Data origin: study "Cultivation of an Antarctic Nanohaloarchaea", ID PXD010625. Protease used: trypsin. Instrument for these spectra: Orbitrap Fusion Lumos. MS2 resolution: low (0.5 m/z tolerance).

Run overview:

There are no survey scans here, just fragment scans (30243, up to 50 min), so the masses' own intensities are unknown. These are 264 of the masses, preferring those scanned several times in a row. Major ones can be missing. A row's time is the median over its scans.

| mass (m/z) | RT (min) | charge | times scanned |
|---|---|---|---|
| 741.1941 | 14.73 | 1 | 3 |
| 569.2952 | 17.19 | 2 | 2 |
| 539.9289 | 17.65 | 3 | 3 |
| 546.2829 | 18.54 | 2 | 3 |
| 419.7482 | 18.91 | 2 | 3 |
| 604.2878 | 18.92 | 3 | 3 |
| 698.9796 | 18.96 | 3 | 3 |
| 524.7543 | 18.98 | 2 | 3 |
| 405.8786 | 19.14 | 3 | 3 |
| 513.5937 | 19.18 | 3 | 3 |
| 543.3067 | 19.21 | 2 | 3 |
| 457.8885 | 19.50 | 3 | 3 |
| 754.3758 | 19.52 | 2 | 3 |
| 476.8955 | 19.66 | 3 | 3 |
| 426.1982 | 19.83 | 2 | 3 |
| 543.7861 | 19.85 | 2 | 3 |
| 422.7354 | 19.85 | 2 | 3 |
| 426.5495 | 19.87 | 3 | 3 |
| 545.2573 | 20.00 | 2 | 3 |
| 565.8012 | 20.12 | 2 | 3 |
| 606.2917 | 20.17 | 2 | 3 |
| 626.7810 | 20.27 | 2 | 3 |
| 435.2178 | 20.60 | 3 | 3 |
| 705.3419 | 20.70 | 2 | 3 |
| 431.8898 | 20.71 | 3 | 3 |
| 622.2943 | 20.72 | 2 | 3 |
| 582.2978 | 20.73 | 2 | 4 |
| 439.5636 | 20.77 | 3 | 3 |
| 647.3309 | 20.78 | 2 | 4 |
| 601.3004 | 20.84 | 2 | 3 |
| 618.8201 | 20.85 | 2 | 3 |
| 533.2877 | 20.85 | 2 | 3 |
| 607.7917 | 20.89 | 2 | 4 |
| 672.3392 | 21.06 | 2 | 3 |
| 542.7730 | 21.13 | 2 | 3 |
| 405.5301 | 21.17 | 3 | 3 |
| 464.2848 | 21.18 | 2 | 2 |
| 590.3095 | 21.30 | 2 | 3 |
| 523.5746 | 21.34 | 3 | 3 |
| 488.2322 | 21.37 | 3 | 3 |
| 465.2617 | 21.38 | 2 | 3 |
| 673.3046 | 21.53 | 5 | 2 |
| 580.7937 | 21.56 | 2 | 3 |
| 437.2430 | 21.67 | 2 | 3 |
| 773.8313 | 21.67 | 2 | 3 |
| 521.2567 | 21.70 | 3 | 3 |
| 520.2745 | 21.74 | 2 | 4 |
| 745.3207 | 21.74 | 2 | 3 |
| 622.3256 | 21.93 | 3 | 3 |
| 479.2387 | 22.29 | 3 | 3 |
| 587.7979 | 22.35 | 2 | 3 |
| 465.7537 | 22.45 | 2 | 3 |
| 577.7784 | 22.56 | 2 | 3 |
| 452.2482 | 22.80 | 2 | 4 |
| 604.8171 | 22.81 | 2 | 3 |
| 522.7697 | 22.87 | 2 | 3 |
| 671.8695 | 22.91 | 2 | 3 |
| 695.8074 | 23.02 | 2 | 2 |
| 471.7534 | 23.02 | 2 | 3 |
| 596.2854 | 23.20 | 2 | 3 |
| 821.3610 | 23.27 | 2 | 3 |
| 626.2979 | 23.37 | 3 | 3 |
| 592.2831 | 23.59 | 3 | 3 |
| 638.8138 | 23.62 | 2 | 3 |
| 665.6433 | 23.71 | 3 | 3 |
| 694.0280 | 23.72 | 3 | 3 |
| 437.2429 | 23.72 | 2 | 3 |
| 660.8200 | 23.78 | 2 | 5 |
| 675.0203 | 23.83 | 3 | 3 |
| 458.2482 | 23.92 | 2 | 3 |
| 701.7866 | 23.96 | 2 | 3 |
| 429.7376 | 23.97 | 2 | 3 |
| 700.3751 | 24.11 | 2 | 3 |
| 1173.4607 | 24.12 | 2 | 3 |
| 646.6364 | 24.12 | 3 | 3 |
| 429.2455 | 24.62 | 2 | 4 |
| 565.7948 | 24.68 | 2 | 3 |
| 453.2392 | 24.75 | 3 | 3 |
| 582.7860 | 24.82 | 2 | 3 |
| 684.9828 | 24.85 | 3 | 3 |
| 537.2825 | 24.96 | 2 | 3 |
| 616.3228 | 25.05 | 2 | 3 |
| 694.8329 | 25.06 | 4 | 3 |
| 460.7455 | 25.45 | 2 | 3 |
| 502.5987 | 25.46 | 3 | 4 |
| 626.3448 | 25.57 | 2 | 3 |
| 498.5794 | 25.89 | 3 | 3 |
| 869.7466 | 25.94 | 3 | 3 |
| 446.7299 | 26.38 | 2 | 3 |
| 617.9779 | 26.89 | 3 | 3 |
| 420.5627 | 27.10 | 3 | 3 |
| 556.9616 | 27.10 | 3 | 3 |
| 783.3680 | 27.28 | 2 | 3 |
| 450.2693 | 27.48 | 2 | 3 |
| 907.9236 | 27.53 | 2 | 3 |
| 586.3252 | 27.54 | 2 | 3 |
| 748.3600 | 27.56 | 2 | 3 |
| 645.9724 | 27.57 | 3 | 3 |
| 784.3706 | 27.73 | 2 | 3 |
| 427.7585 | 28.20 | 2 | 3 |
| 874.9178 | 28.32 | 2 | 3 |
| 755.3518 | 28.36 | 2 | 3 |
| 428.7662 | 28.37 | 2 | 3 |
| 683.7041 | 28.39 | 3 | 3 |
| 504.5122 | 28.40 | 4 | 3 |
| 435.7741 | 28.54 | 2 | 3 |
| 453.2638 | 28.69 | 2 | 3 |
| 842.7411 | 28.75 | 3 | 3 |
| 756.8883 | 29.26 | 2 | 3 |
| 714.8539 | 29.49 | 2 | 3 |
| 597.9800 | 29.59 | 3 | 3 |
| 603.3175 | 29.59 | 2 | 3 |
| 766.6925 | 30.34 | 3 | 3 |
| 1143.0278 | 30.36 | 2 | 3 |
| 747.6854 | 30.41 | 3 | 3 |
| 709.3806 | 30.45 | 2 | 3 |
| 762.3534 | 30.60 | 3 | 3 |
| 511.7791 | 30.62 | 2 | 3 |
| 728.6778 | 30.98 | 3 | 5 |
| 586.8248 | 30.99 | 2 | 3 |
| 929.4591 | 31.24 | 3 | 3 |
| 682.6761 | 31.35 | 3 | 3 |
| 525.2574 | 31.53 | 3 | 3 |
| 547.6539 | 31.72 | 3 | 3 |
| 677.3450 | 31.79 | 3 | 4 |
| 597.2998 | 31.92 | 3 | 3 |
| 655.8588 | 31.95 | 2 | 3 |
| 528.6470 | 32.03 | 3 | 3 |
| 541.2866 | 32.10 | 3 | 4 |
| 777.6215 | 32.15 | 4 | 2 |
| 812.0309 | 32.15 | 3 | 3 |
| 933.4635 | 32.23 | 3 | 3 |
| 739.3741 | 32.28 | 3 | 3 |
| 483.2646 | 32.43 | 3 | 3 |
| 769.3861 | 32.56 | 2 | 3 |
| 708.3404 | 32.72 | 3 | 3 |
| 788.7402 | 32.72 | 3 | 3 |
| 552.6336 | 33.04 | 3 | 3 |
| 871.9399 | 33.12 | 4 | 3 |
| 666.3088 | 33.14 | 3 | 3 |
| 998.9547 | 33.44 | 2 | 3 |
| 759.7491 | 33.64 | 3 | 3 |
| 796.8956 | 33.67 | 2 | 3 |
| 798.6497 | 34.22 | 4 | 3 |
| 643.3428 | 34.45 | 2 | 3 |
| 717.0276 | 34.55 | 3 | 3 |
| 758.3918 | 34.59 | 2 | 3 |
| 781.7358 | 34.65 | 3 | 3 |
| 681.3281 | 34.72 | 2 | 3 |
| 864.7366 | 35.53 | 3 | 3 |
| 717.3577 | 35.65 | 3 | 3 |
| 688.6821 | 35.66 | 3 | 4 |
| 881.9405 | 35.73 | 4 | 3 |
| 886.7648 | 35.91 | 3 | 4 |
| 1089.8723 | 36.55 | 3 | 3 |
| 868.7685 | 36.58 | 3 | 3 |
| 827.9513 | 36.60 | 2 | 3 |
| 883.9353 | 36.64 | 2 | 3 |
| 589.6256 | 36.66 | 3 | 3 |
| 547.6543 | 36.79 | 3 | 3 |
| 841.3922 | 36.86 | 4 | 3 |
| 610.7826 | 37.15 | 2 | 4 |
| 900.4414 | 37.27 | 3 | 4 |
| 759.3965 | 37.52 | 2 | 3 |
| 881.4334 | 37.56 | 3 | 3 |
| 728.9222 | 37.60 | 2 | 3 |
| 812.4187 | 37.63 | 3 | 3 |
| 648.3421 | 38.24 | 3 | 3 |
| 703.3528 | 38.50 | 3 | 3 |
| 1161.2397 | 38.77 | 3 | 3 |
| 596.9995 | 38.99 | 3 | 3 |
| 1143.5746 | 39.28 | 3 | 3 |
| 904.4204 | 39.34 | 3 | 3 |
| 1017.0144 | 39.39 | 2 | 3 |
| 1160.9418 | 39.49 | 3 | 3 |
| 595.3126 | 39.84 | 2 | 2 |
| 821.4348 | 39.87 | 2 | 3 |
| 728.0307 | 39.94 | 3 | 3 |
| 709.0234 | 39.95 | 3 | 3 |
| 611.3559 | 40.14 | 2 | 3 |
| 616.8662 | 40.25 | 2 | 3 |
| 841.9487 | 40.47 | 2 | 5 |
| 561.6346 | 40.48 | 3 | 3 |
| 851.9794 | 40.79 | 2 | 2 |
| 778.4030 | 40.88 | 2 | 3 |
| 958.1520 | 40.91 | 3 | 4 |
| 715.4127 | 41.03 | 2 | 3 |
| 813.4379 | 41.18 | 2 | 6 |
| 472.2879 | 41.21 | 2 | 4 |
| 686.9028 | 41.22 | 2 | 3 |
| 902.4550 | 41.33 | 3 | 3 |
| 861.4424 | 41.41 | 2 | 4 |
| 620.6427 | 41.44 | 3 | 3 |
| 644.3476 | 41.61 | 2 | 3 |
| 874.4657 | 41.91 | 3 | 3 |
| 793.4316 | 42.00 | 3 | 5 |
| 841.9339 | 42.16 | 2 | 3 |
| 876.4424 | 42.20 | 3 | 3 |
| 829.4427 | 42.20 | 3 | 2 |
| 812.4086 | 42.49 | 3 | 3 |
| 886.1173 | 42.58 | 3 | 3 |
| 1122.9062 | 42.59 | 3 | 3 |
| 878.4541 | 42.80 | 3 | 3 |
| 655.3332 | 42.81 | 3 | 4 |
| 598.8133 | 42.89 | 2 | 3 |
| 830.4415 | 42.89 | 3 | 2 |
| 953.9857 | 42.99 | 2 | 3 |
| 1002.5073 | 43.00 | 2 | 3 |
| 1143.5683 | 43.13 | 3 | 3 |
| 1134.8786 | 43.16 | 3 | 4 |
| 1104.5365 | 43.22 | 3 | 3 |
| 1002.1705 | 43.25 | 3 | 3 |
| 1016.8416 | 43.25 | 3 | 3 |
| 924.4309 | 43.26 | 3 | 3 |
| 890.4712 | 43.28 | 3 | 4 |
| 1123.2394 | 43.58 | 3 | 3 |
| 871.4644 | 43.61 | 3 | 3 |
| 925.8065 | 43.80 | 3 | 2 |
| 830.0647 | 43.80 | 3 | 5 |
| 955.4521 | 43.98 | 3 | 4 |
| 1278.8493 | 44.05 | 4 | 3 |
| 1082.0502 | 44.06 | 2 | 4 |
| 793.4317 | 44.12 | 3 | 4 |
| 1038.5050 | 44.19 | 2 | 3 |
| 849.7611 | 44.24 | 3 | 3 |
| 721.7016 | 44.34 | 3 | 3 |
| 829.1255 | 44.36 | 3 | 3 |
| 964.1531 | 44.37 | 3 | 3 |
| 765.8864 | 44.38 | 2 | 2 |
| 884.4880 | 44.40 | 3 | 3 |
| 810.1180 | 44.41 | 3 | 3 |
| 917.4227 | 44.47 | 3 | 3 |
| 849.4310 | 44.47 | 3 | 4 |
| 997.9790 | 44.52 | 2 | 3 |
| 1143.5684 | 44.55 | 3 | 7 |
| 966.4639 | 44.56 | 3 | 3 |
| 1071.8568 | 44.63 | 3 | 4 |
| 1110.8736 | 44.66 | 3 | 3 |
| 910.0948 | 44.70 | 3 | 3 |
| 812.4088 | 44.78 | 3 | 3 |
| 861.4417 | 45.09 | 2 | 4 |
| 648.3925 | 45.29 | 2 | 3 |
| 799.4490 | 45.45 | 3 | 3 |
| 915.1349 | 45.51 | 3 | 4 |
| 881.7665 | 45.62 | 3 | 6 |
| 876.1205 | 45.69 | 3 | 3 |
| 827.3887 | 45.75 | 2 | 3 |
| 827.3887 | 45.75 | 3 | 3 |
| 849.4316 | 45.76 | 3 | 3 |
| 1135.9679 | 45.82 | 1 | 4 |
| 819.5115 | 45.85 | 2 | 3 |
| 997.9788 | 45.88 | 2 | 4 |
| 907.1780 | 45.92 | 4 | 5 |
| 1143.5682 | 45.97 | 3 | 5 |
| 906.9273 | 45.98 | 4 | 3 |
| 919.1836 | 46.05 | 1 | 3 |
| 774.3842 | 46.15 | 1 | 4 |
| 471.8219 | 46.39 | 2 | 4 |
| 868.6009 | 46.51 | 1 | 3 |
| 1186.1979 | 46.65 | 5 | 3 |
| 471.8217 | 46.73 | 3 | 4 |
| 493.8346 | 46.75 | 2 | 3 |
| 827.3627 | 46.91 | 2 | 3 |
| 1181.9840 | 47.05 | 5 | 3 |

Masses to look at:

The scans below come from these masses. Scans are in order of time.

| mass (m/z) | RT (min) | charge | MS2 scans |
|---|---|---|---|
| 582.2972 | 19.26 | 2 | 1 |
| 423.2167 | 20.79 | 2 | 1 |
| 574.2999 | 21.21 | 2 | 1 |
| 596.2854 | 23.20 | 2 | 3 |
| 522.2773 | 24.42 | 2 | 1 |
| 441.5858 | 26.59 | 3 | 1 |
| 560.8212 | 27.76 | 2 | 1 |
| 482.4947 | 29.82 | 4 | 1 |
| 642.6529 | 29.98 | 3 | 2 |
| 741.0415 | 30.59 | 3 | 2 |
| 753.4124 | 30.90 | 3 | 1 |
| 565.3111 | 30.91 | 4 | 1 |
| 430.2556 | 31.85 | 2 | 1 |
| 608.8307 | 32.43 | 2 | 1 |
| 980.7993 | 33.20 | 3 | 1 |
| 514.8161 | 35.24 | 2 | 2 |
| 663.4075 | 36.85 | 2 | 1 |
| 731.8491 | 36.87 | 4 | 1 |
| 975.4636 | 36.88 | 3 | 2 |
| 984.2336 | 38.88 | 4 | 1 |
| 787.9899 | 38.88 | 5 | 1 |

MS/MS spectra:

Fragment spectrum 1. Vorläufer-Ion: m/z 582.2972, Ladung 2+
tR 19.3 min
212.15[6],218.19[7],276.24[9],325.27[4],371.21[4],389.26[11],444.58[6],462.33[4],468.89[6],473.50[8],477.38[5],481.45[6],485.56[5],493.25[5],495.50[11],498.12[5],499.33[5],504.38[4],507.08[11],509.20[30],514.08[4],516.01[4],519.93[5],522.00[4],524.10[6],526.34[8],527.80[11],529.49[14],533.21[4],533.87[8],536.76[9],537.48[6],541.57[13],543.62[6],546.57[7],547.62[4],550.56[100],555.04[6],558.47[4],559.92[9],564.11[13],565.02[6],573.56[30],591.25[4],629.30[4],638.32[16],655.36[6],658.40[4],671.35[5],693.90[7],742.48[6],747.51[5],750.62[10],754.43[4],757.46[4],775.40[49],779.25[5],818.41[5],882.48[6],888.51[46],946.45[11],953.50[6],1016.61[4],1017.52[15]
Proposed peptide: M[Oxidation]KLHEYQAK (0.99)
Assigned peaks: {"y2": 218.19, "y5": 638.32, "y6": 775.40, "y7": 888.51, "y8": 1016.61, "b2": 276.24, "b3": 389.26, "b4": 526.34, "b5": 655.36, "b6": 818.41, "b7": 946.45, "b8": 1017.52, "y6-H2O": 757.46, "b3-H2O": 371.21, "p-H2O++": 573.56}

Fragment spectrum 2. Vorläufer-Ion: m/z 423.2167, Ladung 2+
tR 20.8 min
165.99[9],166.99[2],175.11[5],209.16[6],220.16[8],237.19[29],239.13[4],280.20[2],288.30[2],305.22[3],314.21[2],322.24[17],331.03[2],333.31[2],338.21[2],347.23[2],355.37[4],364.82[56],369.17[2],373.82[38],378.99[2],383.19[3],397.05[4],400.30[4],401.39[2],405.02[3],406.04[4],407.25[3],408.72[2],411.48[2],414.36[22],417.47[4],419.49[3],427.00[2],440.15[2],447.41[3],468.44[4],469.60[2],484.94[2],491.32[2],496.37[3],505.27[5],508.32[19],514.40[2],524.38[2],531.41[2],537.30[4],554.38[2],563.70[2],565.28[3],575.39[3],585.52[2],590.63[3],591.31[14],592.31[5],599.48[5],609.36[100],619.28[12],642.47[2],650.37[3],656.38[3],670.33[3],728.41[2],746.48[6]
Proposed peptide: VHTGEFR (0.98)
Assigned peaks: {"y1": 175.11, "y2": 322.24, "y4": 508.32, "y5": 609.36, "y6": 746.48, "y6++": 373.82, "b2": 237.19, "b3": 338.21, "b5": 524.38, "y4-NH3": 491.32, "y5-H2O": 591.31, "y6-H2O": 728.41, "y6-H2O++": 364.82, "b2-NH3": 220.16, "a2": 209.16, "p-H2O++": 414.36}

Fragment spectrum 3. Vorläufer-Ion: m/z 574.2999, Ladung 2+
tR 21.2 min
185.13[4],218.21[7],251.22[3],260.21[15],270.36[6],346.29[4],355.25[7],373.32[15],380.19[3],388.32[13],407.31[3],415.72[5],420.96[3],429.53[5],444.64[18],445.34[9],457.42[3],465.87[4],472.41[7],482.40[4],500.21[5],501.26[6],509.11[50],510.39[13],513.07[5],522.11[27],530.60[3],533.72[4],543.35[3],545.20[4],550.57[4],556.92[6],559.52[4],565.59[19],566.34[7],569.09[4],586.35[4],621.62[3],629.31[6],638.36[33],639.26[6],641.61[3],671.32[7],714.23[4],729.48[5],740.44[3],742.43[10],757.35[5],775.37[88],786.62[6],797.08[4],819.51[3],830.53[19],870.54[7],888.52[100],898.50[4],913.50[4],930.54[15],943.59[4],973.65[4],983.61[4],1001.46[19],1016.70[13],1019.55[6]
Compared with scan 1, the neutral mass is about 15.99 Da lighter. The peaks in common include that scan's y2, y5, y6, y7 and y8. Moved by the same mass: scan 1's b2 to 260.21, b3 to 373.32, b4 to 510.39, b7 to 930.54, b8 to 1001.46.
Proposed peptide: MKLHEYQAK (0.99)
Assigned peaks: {"y2": 218.21, "y3": 346.29, "y5": 638.36, "y6": 775.37, "y6++": 388.32, "y7": 888.52, "y7++": 444.64, "y8": 1016.70, "y8++": 509.11, "b2": 260.21, "b3": 373.32, "b4": 510.39, "b7": 930.54, "b8": 1001.46, "y6-H2O": 757.35, "y7-H2O": 870.54, "b3-H2O": 355.25, "b7-NH3": 913.50, "b8-H2O": 983.61, "p-H2O++": 565.59}

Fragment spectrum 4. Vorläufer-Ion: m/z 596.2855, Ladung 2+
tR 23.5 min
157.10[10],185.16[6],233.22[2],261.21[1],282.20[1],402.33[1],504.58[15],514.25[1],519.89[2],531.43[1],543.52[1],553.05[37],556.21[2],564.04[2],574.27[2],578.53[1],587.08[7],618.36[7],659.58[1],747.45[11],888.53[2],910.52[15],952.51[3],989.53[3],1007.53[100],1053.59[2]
Proposed peptide: SPPYESEQVR (0.99)
Assigned peaks: {"y3": 402.33, "y4": 531.43, "y5": 618.36, "y6": 747.45, "y7": 910.52, "y8": 1007.53, "y8++": 504.58, "y9++": 553.05, "b2": 185.16, "b3": 282.20, "b5": 574.27, "a2 or y1-H2O": 157.10}

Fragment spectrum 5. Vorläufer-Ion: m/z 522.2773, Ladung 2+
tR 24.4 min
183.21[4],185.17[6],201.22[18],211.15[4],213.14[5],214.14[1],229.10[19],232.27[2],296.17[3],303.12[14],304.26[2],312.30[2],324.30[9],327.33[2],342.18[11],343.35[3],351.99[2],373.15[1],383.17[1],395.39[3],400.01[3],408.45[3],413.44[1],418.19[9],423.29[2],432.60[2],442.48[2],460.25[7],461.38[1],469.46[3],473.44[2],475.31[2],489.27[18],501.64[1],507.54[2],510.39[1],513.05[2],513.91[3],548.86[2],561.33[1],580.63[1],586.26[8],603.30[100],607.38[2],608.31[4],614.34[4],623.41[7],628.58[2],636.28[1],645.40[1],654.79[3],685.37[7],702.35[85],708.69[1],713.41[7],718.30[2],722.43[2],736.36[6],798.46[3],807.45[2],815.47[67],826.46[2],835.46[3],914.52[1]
Proposed peptide: EVIVNADAGR (0.99)
Assigned peaks: {"y2": 232.27, "y3": 303.12, "y4": 418.19, "y5": 489.27, "y6": 603.30, "y7": 702.35, "y8": 815.47, "b2": 229.10, "b3": 342.18, "y6-NH3": 586.26, "y7-NH3": 685.37, "y8-NH3": 798.46, "b2-H2O": 211.15, "b3-H2O": 324.30, "b4-H2O": 423.29, "b6-H2O": 608.31, "a2": 201.22, "a7": 713.41}

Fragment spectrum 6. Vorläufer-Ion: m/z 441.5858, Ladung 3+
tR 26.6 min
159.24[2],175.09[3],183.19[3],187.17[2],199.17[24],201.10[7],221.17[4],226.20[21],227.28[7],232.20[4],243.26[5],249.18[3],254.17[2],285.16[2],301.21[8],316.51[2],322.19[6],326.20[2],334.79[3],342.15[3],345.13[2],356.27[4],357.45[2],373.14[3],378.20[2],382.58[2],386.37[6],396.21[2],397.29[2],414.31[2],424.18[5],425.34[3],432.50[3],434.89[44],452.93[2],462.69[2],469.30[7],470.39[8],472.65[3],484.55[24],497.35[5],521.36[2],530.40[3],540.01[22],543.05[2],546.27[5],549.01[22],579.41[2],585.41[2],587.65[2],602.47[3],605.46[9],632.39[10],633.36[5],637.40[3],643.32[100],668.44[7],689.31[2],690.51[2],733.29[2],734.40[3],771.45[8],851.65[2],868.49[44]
Proposed peptide: LIEVPKPNAEGR (0.99)
Assigned peaks: {"y1": 175.09, "y2": 232.20, "y5": 546.27, "y6": 643.32, "y6++": 322.19, "y7": 771.45, "y7++": 386.37, "y8": 868.49, "y8++": 434.89, "y9++": 484.55, "y10++": 549.01, "y11++": 605.46, "b3": 356.27, "y10-H2O++": 540.01, "a2": 199.17}

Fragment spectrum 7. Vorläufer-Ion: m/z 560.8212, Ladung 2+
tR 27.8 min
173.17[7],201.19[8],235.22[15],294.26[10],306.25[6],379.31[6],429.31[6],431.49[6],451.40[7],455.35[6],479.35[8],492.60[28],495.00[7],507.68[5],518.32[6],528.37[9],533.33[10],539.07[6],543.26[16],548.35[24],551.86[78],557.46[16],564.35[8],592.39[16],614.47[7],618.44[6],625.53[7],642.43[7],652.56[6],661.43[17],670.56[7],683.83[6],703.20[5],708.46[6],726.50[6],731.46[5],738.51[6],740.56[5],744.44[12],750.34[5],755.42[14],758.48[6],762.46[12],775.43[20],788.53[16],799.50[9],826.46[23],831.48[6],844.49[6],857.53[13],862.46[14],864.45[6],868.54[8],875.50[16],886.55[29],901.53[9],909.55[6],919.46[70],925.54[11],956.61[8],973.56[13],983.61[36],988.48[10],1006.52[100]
Proposed peptide: HPSEIPTLVK (0.99)
Assigned peaks: {"y5": 557.46, "y6": 670.56, "y7": 799.50, "y8": 886.55, "y9": 983.61, "y9++": 492.60, "b2": 235.22, "b4": 451.40, "b5": 564.35, "b6": 661.43, "b7": 762.46, "b8": 875.50, "y6-H2O": 652.56, "y8-H2O": 868.54, "b7-H2O": 744.44, "b8-H2O": 857.53, "b9-H2O": 956.61, "a3": 294.26, "p-H2O++": 551.86}

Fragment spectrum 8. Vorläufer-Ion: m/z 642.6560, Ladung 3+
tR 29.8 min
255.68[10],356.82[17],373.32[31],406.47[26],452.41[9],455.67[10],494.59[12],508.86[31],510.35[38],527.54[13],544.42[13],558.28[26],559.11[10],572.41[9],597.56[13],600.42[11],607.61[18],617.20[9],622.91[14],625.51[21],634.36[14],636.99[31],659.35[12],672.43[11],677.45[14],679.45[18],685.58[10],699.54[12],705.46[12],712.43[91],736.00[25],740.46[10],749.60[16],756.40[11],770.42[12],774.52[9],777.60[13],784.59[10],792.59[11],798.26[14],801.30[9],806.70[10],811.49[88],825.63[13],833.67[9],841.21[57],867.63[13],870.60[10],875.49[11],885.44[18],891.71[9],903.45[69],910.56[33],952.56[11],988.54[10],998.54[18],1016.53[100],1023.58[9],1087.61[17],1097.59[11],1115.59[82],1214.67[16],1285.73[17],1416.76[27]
Proposed peptide: EFERDPELVVAMHPTR (0.99)
Assigned peaks: {"y3": 373.32, "y4": 510.35, "y4++": 255.68, "y6": 712.43, "y6++": 356.82, "y7": 811.49, "y7++": 406.47, "y8": 910.56, "y9": 1023.58, "y11++": 625.51, "y14++": 825.63, "b5": 677.45, "b6": 774.52, "b7": 903.45, "b7++": 452.41, "b8": 1016.53, "b8++": 508.86, "b9": 1115.59, "b9++": 558.28, "b10": 1214.67, "b11": 1285.73, "b12": 1416.76, "b13++": 777.60, "b5-H2O": 659.35, "b6-H2O": 756.40, "b7-H2O": 885.44, "b8-H2O": 998.54, "b9-H2O": 1097.59, "b11-H2O++": 634.36, "b15-H2O++": 867.63, "a7": 875.49, "y8++ or y12+++": 455.67, "p-H2O+++": 636.99}

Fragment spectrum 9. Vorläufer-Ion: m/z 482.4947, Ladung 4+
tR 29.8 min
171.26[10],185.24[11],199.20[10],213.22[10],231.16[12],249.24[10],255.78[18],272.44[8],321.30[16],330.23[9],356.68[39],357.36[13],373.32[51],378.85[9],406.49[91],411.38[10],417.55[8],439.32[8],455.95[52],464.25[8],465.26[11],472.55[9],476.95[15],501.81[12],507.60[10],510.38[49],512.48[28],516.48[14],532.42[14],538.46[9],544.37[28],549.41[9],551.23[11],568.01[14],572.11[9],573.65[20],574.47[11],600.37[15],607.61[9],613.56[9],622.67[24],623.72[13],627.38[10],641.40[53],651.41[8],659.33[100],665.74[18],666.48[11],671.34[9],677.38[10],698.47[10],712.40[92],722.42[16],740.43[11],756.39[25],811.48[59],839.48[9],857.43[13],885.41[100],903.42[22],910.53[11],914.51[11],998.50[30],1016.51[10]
Proposed peptide: EFERDPELVVAMHPTR selected as M+1 (0.99)
Assigned peaks: {"y3": 373.32, "y4": 510.38, "y4++": 255.78, "y5": 641.40, "y5++": 321.30, "y6": 712.40, "y6++": 356.68, "y7": 811.48, "y7++": 406.49, "y8": 910.53, "y8++": 455.95, "y9++": 512.48, "b5": 677.38, "b7": 903.42, "b8": 1016.51, "b4-H2O": 544.37, "b5-H2O": 659.33, "b6-H2O": 756.39, "b7-H2O": 885.41, "b8-H2O": 998.50, "a2": 249.24}

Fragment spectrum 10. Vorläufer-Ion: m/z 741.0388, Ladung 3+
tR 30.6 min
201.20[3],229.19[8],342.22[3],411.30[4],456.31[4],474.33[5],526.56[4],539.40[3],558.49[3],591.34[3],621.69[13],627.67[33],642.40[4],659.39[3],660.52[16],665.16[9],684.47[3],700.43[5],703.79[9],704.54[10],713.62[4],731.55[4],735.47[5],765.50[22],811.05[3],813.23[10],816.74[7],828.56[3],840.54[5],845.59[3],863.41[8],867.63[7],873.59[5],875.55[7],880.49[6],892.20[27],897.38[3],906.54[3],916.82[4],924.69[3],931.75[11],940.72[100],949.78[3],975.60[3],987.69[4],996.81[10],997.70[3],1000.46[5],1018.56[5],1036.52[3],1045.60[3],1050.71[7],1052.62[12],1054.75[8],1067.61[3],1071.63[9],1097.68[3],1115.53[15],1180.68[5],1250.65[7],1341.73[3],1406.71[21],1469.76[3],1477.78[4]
Proposed peptide: LDLPGTFAPEKGDDPEKYTK (0.99)
Assigned peaks: {"y3": 411.30, "y4": 539.40, "y6": 765.50, "y7": 880.49, "y9": 1052.62, "y10": 1180.68, "y12": 1406.71, "y13": 1477.78, "y14++": 813.23, "y16++": 892.20, "y17++": 940.72, "y17+++": 627.67, "y18++": 996.81, "y18+++": 665.16, "y19++": 1054.75, "b2": 229.19, "b3": 342.22, "b13": 1341.73, "b18++": 987.69, "y17-H2O++": 931.75, "y19-H2O++": 1045.60, "a2": 201.20, "y17-H2O+++ or y17-NH3+++": 621.69, "y12++ or y19+++": 703.79, "y15++ or y7-NH3": 863.41}

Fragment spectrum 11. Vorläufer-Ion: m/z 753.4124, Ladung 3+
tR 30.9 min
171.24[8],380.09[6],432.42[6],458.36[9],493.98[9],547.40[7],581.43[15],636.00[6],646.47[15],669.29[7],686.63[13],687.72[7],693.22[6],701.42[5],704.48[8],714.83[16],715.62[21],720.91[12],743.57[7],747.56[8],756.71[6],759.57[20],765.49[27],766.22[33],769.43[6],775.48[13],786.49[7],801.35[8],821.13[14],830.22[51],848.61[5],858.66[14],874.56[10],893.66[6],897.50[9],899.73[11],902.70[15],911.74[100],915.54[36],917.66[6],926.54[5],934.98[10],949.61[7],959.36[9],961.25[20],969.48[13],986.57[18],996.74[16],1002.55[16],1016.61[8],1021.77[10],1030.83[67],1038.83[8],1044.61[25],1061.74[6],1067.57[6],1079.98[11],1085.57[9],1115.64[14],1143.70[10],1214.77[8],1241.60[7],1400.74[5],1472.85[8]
Proposed peptide: VVGSSIDKSELVEGVIVDKER (0.99)
Assigned peaks: {"y3": 432.42, "y4": 547.40, "y5": 646.47, "y6": 759.57, "y8": 915.54, "y8++": 458.36, "y9": 1044.61, "y10": 1143.70, "y13": 1472.85, "y19++": 1030.83, "y20++": 1079.98, "b8": 786.49, "b10": 1002.55, "b11": 1115.64, "b12": 1214.77, "b14": 1400.74, "y8-H2O": 897.50, "y17-H2O++": 949.61, "y19-H2O++": 1021.77, "b8-NH3": 769.43, "a2": 171.24, "y15++ or y7": 858.66, "p-H2O+++": 747.56}

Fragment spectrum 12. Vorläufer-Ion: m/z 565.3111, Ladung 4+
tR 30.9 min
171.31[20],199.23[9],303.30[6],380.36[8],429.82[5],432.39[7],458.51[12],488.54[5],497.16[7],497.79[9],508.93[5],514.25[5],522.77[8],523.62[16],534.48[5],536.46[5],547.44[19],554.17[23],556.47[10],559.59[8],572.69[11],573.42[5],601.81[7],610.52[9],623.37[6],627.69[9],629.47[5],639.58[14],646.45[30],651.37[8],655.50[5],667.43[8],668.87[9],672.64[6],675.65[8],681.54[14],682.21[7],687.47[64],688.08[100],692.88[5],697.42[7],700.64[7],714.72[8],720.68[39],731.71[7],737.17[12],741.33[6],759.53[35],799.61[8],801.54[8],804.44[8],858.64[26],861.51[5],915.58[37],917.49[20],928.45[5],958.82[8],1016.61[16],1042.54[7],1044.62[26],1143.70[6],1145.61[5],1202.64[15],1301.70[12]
The same neutral mass as scan 11, in a different charge state and at about the same time. Shared peaks include that scan's y3, y4, y5, y6, y8, y8++, y9 and y10.
Proposed peptide: VVGSSIDKSELVEGVIVDKER (0.99)
Assigned peaks: {"y3": 432.39, "y4": 547.44, "y5": 646.45, "y6": 759.53, "y6++": 380.36, "y7++": 429.82, "y8": 915.58, "y8++": 458.51, "y9": 1044.62, "y9++": 522.77, "y10": 1143.70, "y13++": 737.17, "y16+++": 610.52, "y17++": 958.82, "y17+++": 639.58, "y19+++": 687.47, "y20+++": 720.68, "b2": 199.23, "b13++": 672.64, "b20++": 1042.54, "a2": 171.31, "y10++ or y15+++": 572.69, "y7 or y15++": 858.64}

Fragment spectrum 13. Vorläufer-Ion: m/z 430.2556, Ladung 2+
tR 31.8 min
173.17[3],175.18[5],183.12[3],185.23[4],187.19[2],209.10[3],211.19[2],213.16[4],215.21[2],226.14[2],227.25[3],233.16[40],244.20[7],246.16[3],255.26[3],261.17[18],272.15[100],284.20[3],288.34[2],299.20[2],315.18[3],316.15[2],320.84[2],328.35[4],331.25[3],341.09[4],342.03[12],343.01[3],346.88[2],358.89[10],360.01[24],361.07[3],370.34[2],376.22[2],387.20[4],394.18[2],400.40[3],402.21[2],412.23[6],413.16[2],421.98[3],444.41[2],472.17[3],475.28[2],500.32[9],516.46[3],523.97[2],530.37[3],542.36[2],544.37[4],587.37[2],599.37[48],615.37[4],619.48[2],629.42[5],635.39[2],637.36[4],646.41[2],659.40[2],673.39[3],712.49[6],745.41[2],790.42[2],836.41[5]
Proposed peptide: FIVIDPR (0.95)
Assigned peaks: {"y1": 175.18, "y2": 272.15, "y3": 387.20, "y4": 500.32, "y5": 599.37, "y6": 712.49, "b2": 261.17, "a2": 233.16}

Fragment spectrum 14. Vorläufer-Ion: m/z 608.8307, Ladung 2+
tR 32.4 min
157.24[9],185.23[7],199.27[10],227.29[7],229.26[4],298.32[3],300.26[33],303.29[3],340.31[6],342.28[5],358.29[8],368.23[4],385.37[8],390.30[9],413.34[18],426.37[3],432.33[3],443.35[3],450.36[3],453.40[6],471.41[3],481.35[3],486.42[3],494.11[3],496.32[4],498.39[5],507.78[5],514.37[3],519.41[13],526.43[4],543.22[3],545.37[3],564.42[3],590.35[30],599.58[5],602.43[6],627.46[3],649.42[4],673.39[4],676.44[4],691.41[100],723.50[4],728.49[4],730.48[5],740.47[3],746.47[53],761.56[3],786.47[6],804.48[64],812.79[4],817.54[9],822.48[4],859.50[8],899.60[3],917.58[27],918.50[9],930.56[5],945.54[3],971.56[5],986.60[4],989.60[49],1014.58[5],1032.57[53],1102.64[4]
Proposed peptide: ALDLLTAESGAR (0.99)
Assigned peaks: {"y3": 303.29, "y4": 390.30, "y5": 519.41, "y6": 590.35, "y7": 691.41, "y8": 804.48, "y9": 917.58, "y10": 1032.57, "b2": 185.23, "b3": 300.26, "b4": 413.34, "b5": 526.43, "b6": 627.46, "b10": 971.56, "y2-NH3": 229.26, "y7-H2O": 673.39, "y8-H2O": 786.47, "y9-H2O": 899.60, "a2": 157.24, "a4": 385.37, "a5": 498.39, "y9 iso1": 918.50}

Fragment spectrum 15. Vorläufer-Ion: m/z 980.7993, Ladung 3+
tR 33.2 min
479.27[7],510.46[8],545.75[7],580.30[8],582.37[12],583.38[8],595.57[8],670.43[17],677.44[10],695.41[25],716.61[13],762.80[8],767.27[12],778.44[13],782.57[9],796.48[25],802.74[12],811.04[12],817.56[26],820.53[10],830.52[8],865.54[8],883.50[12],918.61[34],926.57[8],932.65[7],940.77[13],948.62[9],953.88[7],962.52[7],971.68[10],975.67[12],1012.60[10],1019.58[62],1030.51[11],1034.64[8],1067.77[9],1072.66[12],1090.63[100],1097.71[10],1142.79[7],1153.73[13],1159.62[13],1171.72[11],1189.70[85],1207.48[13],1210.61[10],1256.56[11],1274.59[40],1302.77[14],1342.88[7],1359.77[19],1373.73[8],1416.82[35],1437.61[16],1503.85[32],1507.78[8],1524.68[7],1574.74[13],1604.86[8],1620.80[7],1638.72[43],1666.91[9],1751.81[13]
Proposed peptide: HVEDTLTSM[Oxidation]EDYSGGIVATTFSSHIAR (0.90)
Assigned peaks: {"y6": 670.43, "y7": 817.56, "y8": 918.61, "y9": 1019.58, "y9++": 510.46, "y10": 1090.63, "y10++": 545.75, "y11": 1189.70, "y11++": 595.57, "y12": 1302.77, "y13": 1359.77, "y14": 1416.82, "y15": 1503.85, "y16": 1666.91, "b5": 582.37, "b6": 695.41, "b7": 796.48, "b8": 883.50, "b9": 1030.51, "b10": 1159.62, "b10++": 580.30, "b11": 1274.59, "b12": 1437.61, "b13": 1524.68, "b13++": 762.80, "b15": 1638.72, "b16": 1751.81, "y4-NH3": 479.27, "y10-H2O": 1072.66, "b6-H2O": 677.44, "b7-H2O": 778.44, "b8-H2O": 865.54, "b11-H2O": 1256.56, "b14-H2O++": 782.57, "b15-H2O": 1620.80, "b15-H2O++": 811.04}

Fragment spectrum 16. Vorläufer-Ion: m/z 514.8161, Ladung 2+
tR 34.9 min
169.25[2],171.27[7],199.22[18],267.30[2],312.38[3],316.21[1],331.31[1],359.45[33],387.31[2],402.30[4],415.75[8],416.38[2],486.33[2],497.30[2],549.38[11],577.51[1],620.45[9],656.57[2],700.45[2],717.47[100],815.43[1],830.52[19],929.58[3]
Proposed peptide: VVIPAFAVGR (0.99)
Assigned peaks: {"y3": 331.31, "y4": 402.30, "y5": 549.38, "y6": 620.45, "y7": 717.47, "y7++": 359.45, "y8": 830.52, "y8++": 415.75, "y9": 929.58, "b2": 199.22, "b3": 312.38, "y7-NH3": 700.45, "a2": 171.27}

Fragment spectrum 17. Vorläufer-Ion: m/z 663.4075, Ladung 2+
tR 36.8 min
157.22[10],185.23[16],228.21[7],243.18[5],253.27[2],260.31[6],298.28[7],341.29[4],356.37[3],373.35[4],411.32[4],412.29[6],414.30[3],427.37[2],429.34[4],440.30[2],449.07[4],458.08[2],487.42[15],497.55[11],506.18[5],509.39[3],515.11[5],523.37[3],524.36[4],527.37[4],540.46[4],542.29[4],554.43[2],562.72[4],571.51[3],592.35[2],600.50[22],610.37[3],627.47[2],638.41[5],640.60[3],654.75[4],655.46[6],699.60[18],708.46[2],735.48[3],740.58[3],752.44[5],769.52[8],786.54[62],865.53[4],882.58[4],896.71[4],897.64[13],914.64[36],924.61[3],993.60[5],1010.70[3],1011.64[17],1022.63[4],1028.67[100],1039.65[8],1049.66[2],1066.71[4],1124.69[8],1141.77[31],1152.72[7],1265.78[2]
Proposed peptide: ALINQSVINIIK (0.90)
Assigned peaks: {"y2": 260.31, "y3": 373.35, "y4": 487.42, "y5": 600.50, "y6": 699.60, "y7": 786.54, "y8": 914.64, "y9": 1028.67, "y10": 1141.77, "y10++": 571.51, "b2": 185.23, "b3": 298.28, "b4": 412.29, "b5": 540.46, "b6": 627.47, "b10": 1066.71, "y2-NH3": 243.18, "y3-NH3": 356.37, "y7-NH3": 769.52, "y8-H2O": 896.71, "y8-NH3": 897.64, "y9-H2O": 1010.70, "y9-NH3": 1011.64, "y10-NH3": 1124.69, "b5-NH3": 523.37, "b6-NH3": 610.37, "b7-H2O": 708.46, "b10-NH3": 1049.66, "a2": 157.22}

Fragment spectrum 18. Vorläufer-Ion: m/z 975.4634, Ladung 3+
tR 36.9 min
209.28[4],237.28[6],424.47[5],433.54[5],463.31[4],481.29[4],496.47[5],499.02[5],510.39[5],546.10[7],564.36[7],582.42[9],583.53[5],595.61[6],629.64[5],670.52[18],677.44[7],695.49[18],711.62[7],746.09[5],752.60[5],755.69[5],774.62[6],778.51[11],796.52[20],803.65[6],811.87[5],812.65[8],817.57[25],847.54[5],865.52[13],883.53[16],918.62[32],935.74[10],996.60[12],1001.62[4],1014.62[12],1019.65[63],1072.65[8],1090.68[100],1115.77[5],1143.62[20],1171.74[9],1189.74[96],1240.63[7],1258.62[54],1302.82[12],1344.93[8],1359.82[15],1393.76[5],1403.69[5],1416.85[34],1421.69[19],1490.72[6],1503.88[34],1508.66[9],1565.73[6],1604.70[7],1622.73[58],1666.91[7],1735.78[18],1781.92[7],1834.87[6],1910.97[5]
Against scan 15, this peptide measures about 16.01 Da lighter. Shared peaks include scan 15's y10++, y11, y11++, y12, y13, y14, y15 and y16. Shifted by that mass: that scan's b9 to 1014.62, b10 to 1143.62, b11 to 1258.62, b12 to 1421.69, b13 to 1508.66.
Proposed peptide: HVEDTLTSMEDYSGGIVATTFSSHIAR (0.99)
Assigned peaks: {"y4": 496.47, "y6": 670.52, "y7": 817.57, "y8": 918.62, "y9": 1019.65, "y9++": 510.39, "y10": 1090.68, "y10++": 546.10, "y11": 1189.74, "y11++": 595.61, "y12": 1302.82, "y13": 1359.82, "y14": 1416.85, "y15": 1503.88, "y15++": 752.60, "y16": 1666.91, "y17": 1781.92, "y18": 1910.97, "y21++": 1115.77, "y25++": 1344.93, "b2": 237.28, "b4": 481.29, "b5": 582.42, "b6": 695.49, "b7": 796.52, "b8": 883.53, "b9": 1014.62, "b10": 1143.62, "b11": 1258.62, "b12": 1421.69, "b12++": 711.62, "b13": 1508.66, "b14": 1565.73, "b15": 1622.73, "b15++": 811.87, "b16": 1735.78, "b17": 1834.87, "y9-H2O": 1001.62, "y10-H2O": 1072.65, "b4-H2O": 463.31, "b5-H2O": 564.36, "b6-H2O": 677.44, "b7-H2O": 778.51, "b8-H2O": 865.52, "b9-H2O": 996.60, "b11-H2O": 1240.63, "b12-H2O": 1403.69, "b13-H2O": 1490.72, "b13-H2O++": 746.09, "b14-H2O++": 774.62, "b15-H2O": 1604.70, "a2": 209.28, "b22++ or y11-H2O": 1171.74}

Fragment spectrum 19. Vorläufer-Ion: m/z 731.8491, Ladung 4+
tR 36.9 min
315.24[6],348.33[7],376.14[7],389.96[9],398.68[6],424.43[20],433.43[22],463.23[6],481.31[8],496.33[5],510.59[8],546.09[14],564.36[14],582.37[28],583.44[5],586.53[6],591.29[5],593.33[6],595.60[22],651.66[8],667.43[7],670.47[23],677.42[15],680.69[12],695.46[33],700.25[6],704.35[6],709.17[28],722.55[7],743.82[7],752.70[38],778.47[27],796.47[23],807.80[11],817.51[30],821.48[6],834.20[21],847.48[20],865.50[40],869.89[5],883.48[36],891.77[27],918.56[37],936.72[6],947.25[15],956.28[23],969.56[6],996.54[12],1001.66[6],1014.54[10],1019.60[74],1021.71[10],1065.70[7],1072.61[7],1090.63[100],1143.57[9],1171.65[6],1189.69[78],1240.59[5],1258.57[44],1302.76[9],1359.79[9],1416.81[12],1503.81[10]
The same neutral mass as scan 18, at another charge and at about the same time. The peaks in common include that scan's y10++, y11, y11++, y12, y13, y14, y15 and y15++.
Proposed peptide: HVEDTLTSMEDYSGGIVATTFSSHIAR (0.99)
Assigned peaks: {"y4": 496.33, "y6": 670.47, "y7": 817.51, "y8": 918.56, "y9": 1019.60, "y9++": 510.59, "y10": 1090.63, "y10++": 546.09, "y11": 1189.69, "y11++": 595.60, "y12": 1302.76, "y13": 1359.79, "y13++": 680.69, "y14": 1416.81, "y14++": 709.17, "y15": 1503.81, "y15++": 752.70, "y16++": 834.20, "y17++": 891.77, "y18++": 956.28, "y19++": 1021.71, "b4": 481.31, "b5": 582.37, "b6": 695.46, "b7": 796.47, "b7++": 398.68, "b8": 883.48, "b9": 1014.54, "b10": 1143.57, "b11": 1258.57, "y9-H2O": 1001.66, "y10-H2O": 1072.61, "y18-H2O++": 947.25, "b4-H2O": 463.23, "b5-H2O": 564.36, "b6-H2O": 677.42, "b7-H2O": 778.47, "b8-H2O": 865.50, "b9-H2O": 996.54, "b11-H2O": 1240.59, "a6": 667.43}

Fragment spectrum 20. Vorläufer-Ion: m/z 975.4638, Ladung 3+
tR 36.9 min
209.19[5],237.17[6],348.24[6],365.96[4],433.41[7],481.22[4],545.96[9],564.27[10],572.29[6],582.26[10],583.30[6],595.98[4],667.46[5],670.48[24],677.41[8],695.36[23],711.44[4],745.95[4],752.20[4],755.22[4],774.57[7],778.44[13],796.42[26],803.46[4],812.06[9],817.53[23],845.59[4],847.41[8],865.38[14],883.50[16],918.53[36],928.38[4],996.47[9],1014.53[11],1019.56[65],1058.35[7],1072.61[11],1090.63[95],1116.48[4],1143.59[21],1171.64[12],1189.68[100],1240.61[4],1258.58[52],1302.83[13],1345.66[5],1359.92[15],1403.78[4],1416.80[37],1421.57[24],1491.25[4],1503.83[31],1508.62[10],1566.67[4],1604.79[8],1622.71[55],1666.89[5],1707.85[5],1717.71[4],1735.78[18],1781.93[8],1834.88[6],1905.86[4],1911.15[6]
The same precursor as scan 18 and at about the same time. Recurring here: scan 18's y11, y12, y13, y14, y15, y16, y17 and y18.
Proposed peptide: HVEDTLTSMEDYSGGIVATTFSSHIAR (0.99)
Assigned peaks: {"y6": 670.48, "y7": 817.53, "y8": 918.53, "y9": 1019.56, "y10": 1090.63, "y10++": 545.96, "y11": 1189.68, "y12": 1302.83, "y13": 1359.92, "y14": 1416.80, "y15": 1503.83, "y16": 1666.89, "y17": 1781.93, "y18": 1911.15, "b2": 237.17, "b4": 481.22, "b5": 582.26, "b6": 695.36, "b7": 796.42, "b8": 883.50, "b9": 1014.53, "b10": 1143.59, "b10++": 572.29, "b11": 1258.58, "b12": 1421.57, "b12++": 711.44, "b13": 1508.62, "b15": 1622.71, "b15++": 812.06, "b16": 1735.78, "b17": 1834.88, "b18": 1905.86, "y10-H2O": 1072.61, "b5-H2O": 564.27, "b6-H2O": 677.41, "b7-H2O": 778.44, "b8-H2O": 865.38, "b9-H2O": 996.47, "b11-H2O": 1240.61, "b13-H2O++": 745.95, "b14-H2O++": 774.57, "b15-H2O": 1604.79, "b16-H2O": 1717.71, "a2": 209.19, "a6": 667.46, "b22++ or y11-H2O": 1171.64}

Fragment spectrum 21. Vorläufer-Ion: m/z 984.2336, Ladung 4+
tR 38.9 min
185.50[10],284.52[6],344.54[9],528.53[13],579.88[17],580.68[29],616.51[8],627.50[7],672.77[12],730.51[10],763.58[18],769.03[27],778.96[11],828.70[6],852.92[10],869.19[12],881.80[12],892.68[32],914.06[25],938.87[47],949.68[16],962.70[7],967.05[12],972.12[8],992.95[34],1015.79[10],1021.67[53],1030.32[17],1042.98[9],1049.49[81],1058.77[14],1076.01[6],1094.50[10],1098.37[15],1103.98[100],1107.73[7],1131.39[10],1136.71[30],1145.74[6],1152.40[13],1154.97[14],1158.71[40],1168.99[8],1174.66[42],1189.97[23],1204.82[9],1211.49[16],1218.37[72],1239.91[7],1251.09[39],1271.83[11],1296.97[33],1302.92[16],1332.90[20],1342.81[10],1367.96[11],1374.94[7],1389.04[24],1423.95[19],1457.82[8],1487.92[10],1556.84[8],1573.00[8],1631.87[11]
Proposed peptide: ALVEDVYGLKLEGEDDRAAAFDVDALHEEFAAIGER (0.99)
Assigned peaks: {"y6": 616.51, "y7": 763.58, "y8": 892.68, "y9": 1021.67, "y10": 1158.71, "y10++": 579.88, "y11": 1271.83, "y12": 1342.81, "y13": 1457.82, "y14": 1556.84, "y14++": 778.96, "y20++": 1094.50, "y20+++": 730.51, "y21++": 1152.40, "y24+++": 869.19, "y26++": 1423.95, "y26+++": 949.68, "y27++": 1487.92, "y28+++": 1030.32, "y29++": 1573.00, "y31+++": 1136.71, "y32+++": 1174.66, "y34+++": 1251.09, "b2": 185.50, "b3": 284.52, "b5": 528.53, "b6": 627.50, "b15": 1631.87, "b20++": 1058.77, "b22++": 1189.97, "b24++": 1296.97, "b26++": 1389.04, "b27+++ or y18-H2O++": 972.12, "y24++ or a12": 1302.92}

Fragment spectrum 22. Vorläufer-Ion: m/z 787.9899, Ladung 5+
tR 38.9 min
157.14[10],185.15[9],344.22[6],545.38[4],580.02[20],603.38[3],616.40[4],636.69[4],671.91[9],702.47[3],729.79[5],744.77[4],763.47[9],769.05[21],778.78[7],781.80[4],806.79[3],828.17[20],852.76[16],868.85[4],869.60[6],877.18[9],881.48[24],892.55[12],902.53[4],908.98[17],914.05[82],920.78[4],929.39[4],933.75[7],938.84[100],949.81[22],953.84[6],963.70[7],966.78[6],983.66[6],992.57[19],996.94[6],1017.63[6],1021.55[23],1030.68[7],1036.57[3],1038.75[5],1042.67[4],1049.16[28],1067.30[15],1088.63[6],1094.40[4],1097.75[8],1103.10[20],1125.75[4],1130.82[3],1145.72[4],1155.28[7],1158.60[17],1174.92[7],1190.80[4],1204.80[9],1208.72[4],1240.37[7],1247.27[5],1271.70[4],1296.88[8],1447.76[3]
Proposed peptide: ALVEDVYGLKLEGEDDRAAAFDVDALHEEFAAIGER selected as M+2 (0.99)
Assigned peaks: {"y5": 545.38, "y6": 616.40, "y7": 763.47, "y8": 892.55, "y9": 1021.55, "y10": 1158.60, "y10++": 580.02, "y11": 1271.70, "y12++": 671.91, "y26+++": 949.81, "y27+++": 992.57, "y29+++": 1049.16, "b2": 185.15, "b10": 1088.63, "b24++": 1296.88, "y3-NH3": 344.22, "a2 or y1-H2O": 157.14}

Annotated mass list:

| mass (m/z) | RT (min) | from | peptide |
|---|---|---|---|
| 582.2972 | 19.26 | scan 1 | M[Oxidation]KLHEYQAK |
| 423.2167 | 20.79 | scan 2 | VHTGEFR |
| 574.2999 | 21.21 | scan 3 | MKLHEYQAK |
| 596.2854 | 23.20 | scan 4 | SPPYESEQVR |
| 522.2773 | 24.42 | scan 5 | EVIVNADAGR |
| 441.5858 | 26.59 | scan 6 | LIEVPKPNAEGR |
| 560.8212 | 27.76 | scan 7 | HPSEIPTLVK |
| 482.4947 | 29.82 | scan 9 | EFERDPELVVAMHPTR selected as M+1 |
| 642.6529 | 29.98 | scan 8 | EFERDPELVVAMHPTR |
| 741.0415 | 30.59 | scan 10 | LDLPGTFAPEKGDDPEKYTK |
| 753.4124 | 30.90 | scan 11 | VVGSSIDKSELVEGVIVDKER |
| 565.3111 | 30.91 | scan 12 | VVGSSIDKSELVEGVIVDKER |
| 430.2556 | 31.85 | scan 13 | FIVIDPR |
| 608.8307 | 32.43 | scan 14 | ALDLLTAESGAR |
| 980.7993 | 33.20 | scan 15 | HVEDTLTSM[Oxidation]EDYSGGIVATTFSSHIAR |
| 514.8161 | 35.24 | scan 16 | VVIPAFAVGR |
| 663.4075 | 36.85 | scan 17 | ALINQSVINIIK |
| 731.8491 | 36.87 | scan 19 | HVEDTLTSMEDYSGGIVATTFSSHIAR |
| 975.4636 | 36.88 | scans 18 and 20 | HVEDTLTSMEDYSGGIVATTFSSHIAR |
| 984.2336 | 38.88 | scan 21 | ALVEDVYGLKLEGEDDRAAAFDVDALHEEFAAIGER |
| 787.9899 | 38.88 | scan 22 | ALVEDVYGLKLEGEDDRAAAFDVDALHEEFAAIGER selected as M+2 |